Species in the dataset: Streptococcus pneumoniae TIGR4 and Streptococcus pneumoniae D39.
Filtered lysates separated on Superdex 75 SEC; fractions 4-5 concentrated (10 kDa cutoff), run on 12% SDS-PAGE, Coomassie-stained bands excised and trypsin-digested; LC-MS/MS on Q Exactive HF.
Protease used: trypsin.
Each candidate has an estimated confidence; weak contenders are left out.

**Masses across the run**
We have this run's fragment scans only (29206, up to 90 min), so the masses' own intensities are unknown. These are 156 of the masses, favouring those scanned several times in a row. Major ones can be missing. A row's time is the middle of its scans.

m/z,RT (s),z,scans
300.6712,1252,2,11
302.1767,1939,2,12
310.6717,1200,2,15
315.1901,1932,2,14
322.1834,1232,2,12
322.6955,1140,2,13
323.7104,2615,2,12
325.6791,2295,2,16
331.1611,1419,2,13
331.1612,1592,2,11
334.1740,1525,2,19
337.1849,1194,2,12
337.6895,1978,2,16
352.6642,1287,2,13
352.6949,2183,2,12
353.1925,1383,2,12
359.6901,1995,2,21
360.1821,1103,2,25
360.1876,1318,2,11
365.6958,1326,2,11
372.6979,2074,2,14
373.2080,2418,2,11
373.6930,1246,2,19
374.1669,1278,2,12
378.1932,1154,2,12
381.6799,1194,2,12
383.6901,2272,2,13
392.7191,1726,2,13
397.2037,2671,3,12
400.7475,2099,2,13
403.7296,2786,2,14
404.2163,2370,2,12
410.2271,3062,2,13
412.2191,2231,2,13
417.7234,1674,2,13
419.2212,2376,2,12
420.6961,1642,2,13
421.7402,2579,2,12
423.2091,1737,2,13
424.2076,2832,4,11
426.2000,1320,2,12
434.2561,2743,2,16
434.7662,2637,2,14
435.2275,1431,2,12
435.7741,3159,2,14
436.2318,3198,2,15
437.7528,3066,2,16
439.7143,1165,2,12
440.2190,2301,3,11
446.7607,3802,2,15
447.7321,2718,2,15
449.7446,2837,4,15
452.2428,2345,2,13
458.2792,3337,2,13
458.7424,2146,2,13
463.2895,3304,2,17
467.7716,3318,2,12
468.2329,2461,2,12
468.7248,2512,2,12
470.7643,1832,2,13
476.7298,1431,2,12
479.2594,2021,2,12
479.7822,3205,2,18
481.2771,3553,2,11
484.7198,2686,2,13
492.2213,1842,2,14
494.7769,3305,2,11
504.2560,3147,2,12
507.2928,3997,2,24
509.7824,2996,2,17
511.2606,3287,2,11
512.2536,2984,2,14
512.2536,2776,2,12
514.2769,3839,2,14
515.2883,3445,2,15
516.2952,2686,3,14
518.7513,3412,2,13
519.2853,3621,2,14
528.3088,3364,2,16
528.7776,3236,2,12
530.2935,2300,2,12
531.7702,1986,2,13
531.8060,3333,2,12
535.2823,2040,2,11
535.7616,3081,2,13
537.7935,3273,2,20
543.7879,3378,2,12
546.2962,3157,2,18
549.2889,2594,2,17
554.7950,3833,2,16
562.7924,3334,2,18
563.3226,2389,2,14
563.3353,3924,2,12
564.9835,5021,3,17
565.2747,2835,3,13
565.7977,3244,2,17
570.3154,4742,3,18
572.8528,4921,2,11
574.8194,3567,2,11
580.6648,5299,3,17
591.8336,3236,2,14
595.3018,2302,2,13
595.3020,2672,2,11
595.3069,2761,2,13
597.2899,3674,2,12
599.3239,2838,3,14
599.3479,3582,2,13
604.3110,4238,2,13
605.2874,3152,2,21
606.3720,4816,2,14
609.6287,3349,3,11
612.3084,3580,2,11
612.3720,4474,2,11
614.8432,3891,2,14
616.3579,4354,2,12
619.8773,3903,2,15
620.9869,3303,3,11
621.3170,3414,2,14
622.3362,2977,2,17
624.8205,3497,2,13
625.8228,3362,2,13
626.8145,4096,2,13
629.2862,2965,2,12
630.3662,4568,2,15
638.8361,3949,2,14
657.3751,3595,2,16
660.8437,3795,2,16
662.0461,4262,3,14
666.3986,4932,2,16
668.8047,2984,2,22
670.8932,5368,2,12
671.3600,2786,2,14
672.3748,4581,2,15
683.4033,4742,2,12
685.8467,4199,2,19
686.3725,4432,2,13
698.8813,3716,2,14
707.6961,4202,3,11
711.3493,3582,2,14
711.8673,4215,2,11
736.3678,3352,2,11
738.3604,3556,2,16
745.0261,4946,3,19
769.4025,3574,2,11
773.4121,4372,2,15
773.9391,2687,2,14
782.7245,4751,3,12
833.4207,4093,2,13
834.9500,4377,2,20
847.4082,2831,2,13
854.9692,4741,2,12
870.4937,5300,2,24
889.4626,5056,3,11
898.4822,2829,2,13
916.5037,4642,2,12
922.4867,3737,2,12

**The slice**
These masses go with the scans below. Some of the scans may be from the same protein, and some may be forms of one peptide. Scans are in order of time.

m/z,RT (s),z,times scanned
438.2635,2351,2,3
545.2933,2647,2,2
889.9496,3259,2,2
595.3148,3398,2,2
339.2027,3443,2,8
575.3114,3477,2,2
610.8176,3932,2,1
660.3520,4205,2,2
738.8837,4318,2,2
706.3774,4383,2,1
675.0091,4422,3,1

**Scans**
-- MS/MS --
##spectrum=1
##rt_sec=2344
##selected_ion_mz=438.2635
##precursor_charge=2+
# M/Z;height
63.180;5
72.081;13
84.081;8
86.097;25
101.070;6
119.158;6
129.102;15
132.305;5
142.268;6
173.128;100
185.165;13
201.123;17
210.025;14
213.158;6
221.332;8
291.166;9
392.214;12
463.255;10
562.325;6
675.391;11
Candidate sequences:
- TVIVATGSK	near certain
Fragment matches: [(291.166, "y3"), (392.214, "y4"), (463.255, "y5"), (562.325, "y6"), (675.391, "y7"), (201.123, "b2"), (129.102, "y1-H2O"), (173.128, "a2"), (185.165, "internal-VI-CO"), (213.158, "internal-VI"), (72.081, "immonium V"), (84.081, "immonium K-NH3"), (86.097, "immonium L/I")]

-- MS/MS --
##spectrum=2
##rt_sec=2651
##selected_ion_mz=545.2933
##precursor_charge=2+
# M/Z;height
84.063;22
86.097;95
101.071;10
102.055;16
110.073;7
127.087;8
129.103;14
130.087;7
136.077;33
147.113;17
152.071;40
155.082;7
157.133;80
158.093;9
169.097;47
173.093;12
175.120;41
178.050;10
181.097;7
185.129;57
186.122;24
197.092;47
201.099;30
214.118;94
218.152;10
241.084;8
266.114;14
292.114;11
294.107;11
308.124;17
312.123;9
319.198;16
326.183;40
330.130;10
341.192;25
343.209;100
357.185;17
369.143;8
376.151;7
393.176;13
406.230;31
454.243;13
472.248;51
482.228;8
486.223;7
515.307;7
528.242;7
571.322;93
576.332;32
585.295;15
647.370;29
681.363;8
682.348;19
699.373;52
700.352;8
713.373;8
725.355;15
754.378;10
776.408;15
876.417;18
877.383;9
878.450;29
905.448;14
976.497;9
Candidate sequences:
- LAEEAGLSTAK	near certain
Fragment matches: [(147.113, "y1"), (218.152, "y2"), (319.198, "y3"), (406.230, "y4"), (576.332, "y6"), (647.370, "y7"), (776.408, "y8"), (905.448, "y9"), (976.497, "y10"), (185.129, "b2"), (129.103, "y1-H2O"), (130.087, "y1-NH3"), (157.133, "a2"), (330.130, "internal-AEE"), (86.097, "immonium L/I"), (102.055, "immonium E")]

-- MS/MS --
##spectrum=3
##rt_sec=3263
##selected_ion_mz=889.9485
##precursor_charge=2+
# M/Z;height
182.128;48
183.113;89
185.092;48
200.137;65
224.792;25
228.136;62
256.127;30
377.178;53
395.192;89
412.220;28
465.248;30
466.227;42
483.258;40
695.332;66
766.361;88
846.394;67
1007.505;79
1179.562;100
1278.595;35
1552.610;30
Candidate sequences:
- QVTTAVGDGAIAGQEAYK	very likely
Fragment matches: [(695.332, "y6"), (766.361, "y7"), (1007.505, "y10"), (1179.562, "y12"), (228.136, "b2"), (412.220, "b4-H2O"), (483.258, "b5-H2O"), (200.137, "a2")]

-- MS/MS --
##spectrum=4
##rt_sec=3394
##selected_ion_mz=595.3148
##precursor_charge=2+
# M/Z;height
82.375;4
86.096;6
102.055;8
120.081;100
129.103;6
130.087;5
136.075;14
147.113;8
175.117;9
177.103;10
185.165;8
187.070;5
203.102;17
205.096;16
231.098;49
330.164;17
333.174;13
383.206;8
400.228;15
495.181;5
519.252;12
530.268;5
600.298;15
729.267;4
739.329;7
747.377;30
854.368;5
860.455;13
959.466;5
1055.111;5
Candidate sequences:
- TEVIFAEPQR	near certain
Fragment matches: [(175.117, "y1"), (400.228, "y3"), (600.298, "y5"), (747.377, "y6"), (860.455, "y7"), (231.098, "b2"), (330.164, "b3"), (383.206, "y3-NH3"), (203.102, "a2"), (86.096, "immonium L/I"), (102.055, "immonium E"), (120.081, "immonium F")]

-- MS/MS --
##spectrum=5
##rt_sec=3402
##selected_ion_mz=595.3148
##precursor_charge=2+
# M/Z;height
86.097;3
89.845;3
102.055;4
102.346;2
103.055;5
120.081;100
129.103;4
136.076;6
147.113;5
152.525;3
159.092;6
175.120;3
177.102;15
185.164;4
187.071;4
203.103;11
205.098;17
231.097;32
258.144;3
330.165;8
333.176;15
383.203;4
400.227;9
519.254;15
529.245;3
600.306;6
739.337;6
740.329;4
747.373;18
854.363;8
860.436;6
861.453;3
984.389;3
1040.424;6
The same precursor as scan 4 and at about the same time. Recurring here: scan 4's b2, b3, y1, y3, y5 and y6.
Candidate sequences:
- TEVIFAEPQR	near certain
Fragment matches: [(175.120, "y1"), (400.227, "y3"), (600.306, "y5"), (747.373, "y6"), (231.097, "b2"), (330.165, "b3"), (383.203, "y3-NH3"), (203.103, "a2"), (86.097, "immonium L/I"), (102.055, "immonium E"), (120.081, "immonium F")]
Probable second peptide in the scan: FGEDGYWGEK, 2+, precursor 594.25. Ions: y1 147.113, b2 205.098, y3 333.176, y4 519.254, y6 739.337, y7 854.363, y9 1040.424

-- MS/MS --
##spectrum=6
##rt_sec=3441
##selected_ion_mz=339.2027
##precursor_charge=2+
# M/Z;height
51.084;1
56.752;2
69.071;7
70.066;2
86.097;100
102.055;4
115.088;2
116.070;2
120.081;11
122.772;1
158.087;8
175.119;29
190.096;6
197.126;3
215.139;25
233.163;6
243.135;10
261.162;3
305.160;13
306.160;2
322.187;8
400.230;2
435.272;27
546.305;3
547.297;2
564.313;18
Candidate sequences: unknown

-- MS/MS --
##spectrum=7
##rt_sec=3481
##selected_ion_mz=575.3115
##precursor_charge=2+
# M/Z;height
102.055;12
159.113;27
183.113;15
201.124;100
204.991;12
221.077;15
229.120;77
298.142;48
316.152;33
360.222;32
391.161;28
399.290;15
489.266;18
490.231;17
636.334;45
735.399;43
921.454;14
Candidate sequences:
- VESVVFENVK	near certain
Fragment matches: [(360.222, "y3"), (489.266, "y4"), (636.334, "y5"), (735.399, "y6"), (229.120, "b2"), (316.152, "b3"), (298.142, "b3-H2O"), (201.124, "a2"), (391.161, "internal-FEN"), (490.231, "internal-VFEN"), (102.055, "immonium E")]

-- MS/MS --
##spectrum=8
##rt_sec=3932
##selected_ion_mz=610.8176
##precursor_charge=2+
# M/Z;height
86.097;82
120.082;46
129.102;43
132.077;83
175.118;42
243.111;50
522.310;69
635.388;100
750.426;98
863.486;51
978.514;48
Candidate sequences:
- NQDLDLAYLR	likely
- NQDIDLAYLR	long shot
Fragment matches, taking the likeliest candidate: [(175.118, "y1"), (522.310, "y4"), (635.388, "y5"), (750.426, "y6"), (863.486, "y7"), (978.514, "y8"), (243.111, "b2"), (86.097, "immonium L/I")]

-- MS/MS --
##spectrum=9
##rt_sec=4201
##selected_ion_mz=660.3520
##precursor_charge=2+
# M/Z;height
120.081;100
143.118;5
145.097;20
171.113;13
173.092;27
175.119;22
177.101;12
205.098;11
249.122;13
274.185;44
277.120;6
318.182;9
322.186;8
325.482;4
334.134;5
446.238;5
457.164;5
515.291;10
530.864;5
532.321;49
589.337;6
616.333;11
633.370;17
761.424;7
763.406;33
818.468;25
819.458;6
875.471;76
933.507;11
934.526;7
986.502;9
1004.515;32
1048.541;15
Candidate sequences:
- TAVDGIFAVGDVR	near certain
Fragment matches: [(175.119, "y1"), (274.185, "y2"), (446.238, "y4"), (616.333, "y6"), (763.406, "y7"), (933.507, "y9"), (1048.541, "y10"), (173.092, "b2"), (145.097, "a2"), (120.081, "immonium F")]
Probable second peptide in the scan: LGFEGGQTPLFR, 2+, precursor 661.35. Ions: b2 171.113, b3 318.182, y2 322.186, y4 532.321, y5 633.370, y6 761.424, y8 875.471, y9 1004.515

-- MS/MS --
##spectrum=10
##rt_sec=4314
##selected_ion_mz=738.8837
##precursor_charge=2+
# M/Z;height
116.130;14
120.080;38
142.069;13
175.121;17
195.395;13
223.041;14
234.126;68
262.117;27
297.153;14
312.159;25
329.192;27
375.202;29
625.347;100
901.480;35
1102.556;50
Candidate sequences:
- NFLSNYLPAQPGR	near certain
Fragment matches: [(175.121, "y1"), (329.192, "y3"), (625.347, "y6"), (901.480, "y8"), (1102.556, "y10"), (262.117, "b2"), (375.202, "b3"), (234.126, "a2"), (297.153, "internal-PAQ"), (120.080, "immonium F")]

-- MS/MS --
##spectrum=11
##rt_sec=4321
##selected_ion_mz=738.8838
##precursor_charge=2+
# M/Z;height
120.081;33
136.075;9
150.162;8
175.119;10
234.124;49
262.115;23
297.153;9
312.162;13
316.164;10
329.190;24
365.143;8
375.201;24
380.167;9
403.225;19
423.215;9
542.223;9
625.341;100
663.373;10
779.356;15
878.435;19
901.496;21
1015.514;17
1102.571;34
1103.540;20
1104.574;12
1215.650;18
Same precursor as scan 10 and at about the same time. The peaks in common include scan 10's b2, b3, y1, y3, y6, y8 and y10.
Candidate sequences:
- NFLSNYLPAQPGR	near certain
Fragment matches: [(175.119, "y1"), (329.190, "y3"), (625.341, "y6"), (901.496, "y8"), (1015.514, "y9"), (1102.571, "y10"), (1215.650, "y11"), (262.115, "b2"), (375.201, "b3"), (312.162, "y3-NH3"), (234.124, "a2"), (297.153, "internal-PAQ"), (365.143, "internal-SNY"), (120.081, "immonium F"), (136.075, "immonium Y")]

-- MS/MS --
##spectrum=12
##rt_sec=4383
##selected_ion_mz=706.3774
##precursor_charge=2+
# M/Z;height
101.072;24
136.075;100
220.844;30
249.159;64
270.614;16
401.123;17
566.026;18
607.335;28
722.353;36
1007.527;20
Candidate sequences:
- LYQTAIDFAELK	toss-up
Fragment matches: [(607.335, "y5"), (1007.527, "y9"), (249.159, "a2"), (101.072, "immonium Q"), (136.075, "immonium Y")]

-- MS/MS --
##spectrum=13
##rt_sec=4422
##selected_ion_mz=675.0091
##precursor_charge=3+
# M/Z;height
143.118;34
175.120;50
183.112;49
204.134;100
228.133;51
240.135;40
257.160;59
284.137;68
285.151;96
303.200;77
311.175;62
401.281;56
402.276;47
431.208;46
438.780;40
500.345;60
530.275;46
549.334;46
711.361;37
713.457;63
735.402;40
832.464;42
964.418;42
Candidate sequences:
- GGLGIGGQHGGDNAPWFVVGK	very likely
Fragment matches: [(204.134, "y2"), (303.200, "y3"), (549.334, "y5"), (735.402, "y6"), (832.464, "y7"), (228.133, "b3"), (285.151, "b4"), (257.160, "a4"), (530.275, "internal-PWFV")]

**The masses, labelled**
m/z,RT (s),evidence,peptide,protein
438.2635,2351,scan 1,TVIVATGSK,trxB
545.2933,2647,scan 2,LAEEAGLSTAK,mnmA
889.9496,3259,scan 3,QVTTAVGDGAIAGQEAYK,trxB
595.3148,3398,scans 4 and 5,TEVIFAEPQR,a variant or close relative of mnmA
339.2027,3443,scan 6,not assigned,-
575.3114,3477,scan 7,VESVVFENVK,trxB
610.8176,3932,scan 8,NQDLDLAYLR (I or L uncertain),SP_1029 (or a close relative)
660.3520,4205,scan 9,TAVDGIFAVGDVR,trxB
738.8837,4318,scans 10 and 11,NFLSNYLPAQPGR,mnmA
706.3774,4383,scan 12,LYQTAIDFAELK (uncertain),"SP_1029 (or a close relative), if the peptide is right"
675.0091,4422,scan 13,GGLGIGGQHGGDNAPWFVVGK,mnmA

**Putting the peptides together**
- Scans 1, 3, 7 and 9: 4 peptides of Thioredoxin reductase (trxB, A0A0H2ZQI7). These scans cover residues 102-110, 208-217, 262-274 and 280-297 of its 303 residues.
- Scans 2, 4, 5, 10, 11 and 13: 4 peptides of tRNA-specific 2-thiouridylase MnmA (mnmA, Q04MV1) or of its close relatives.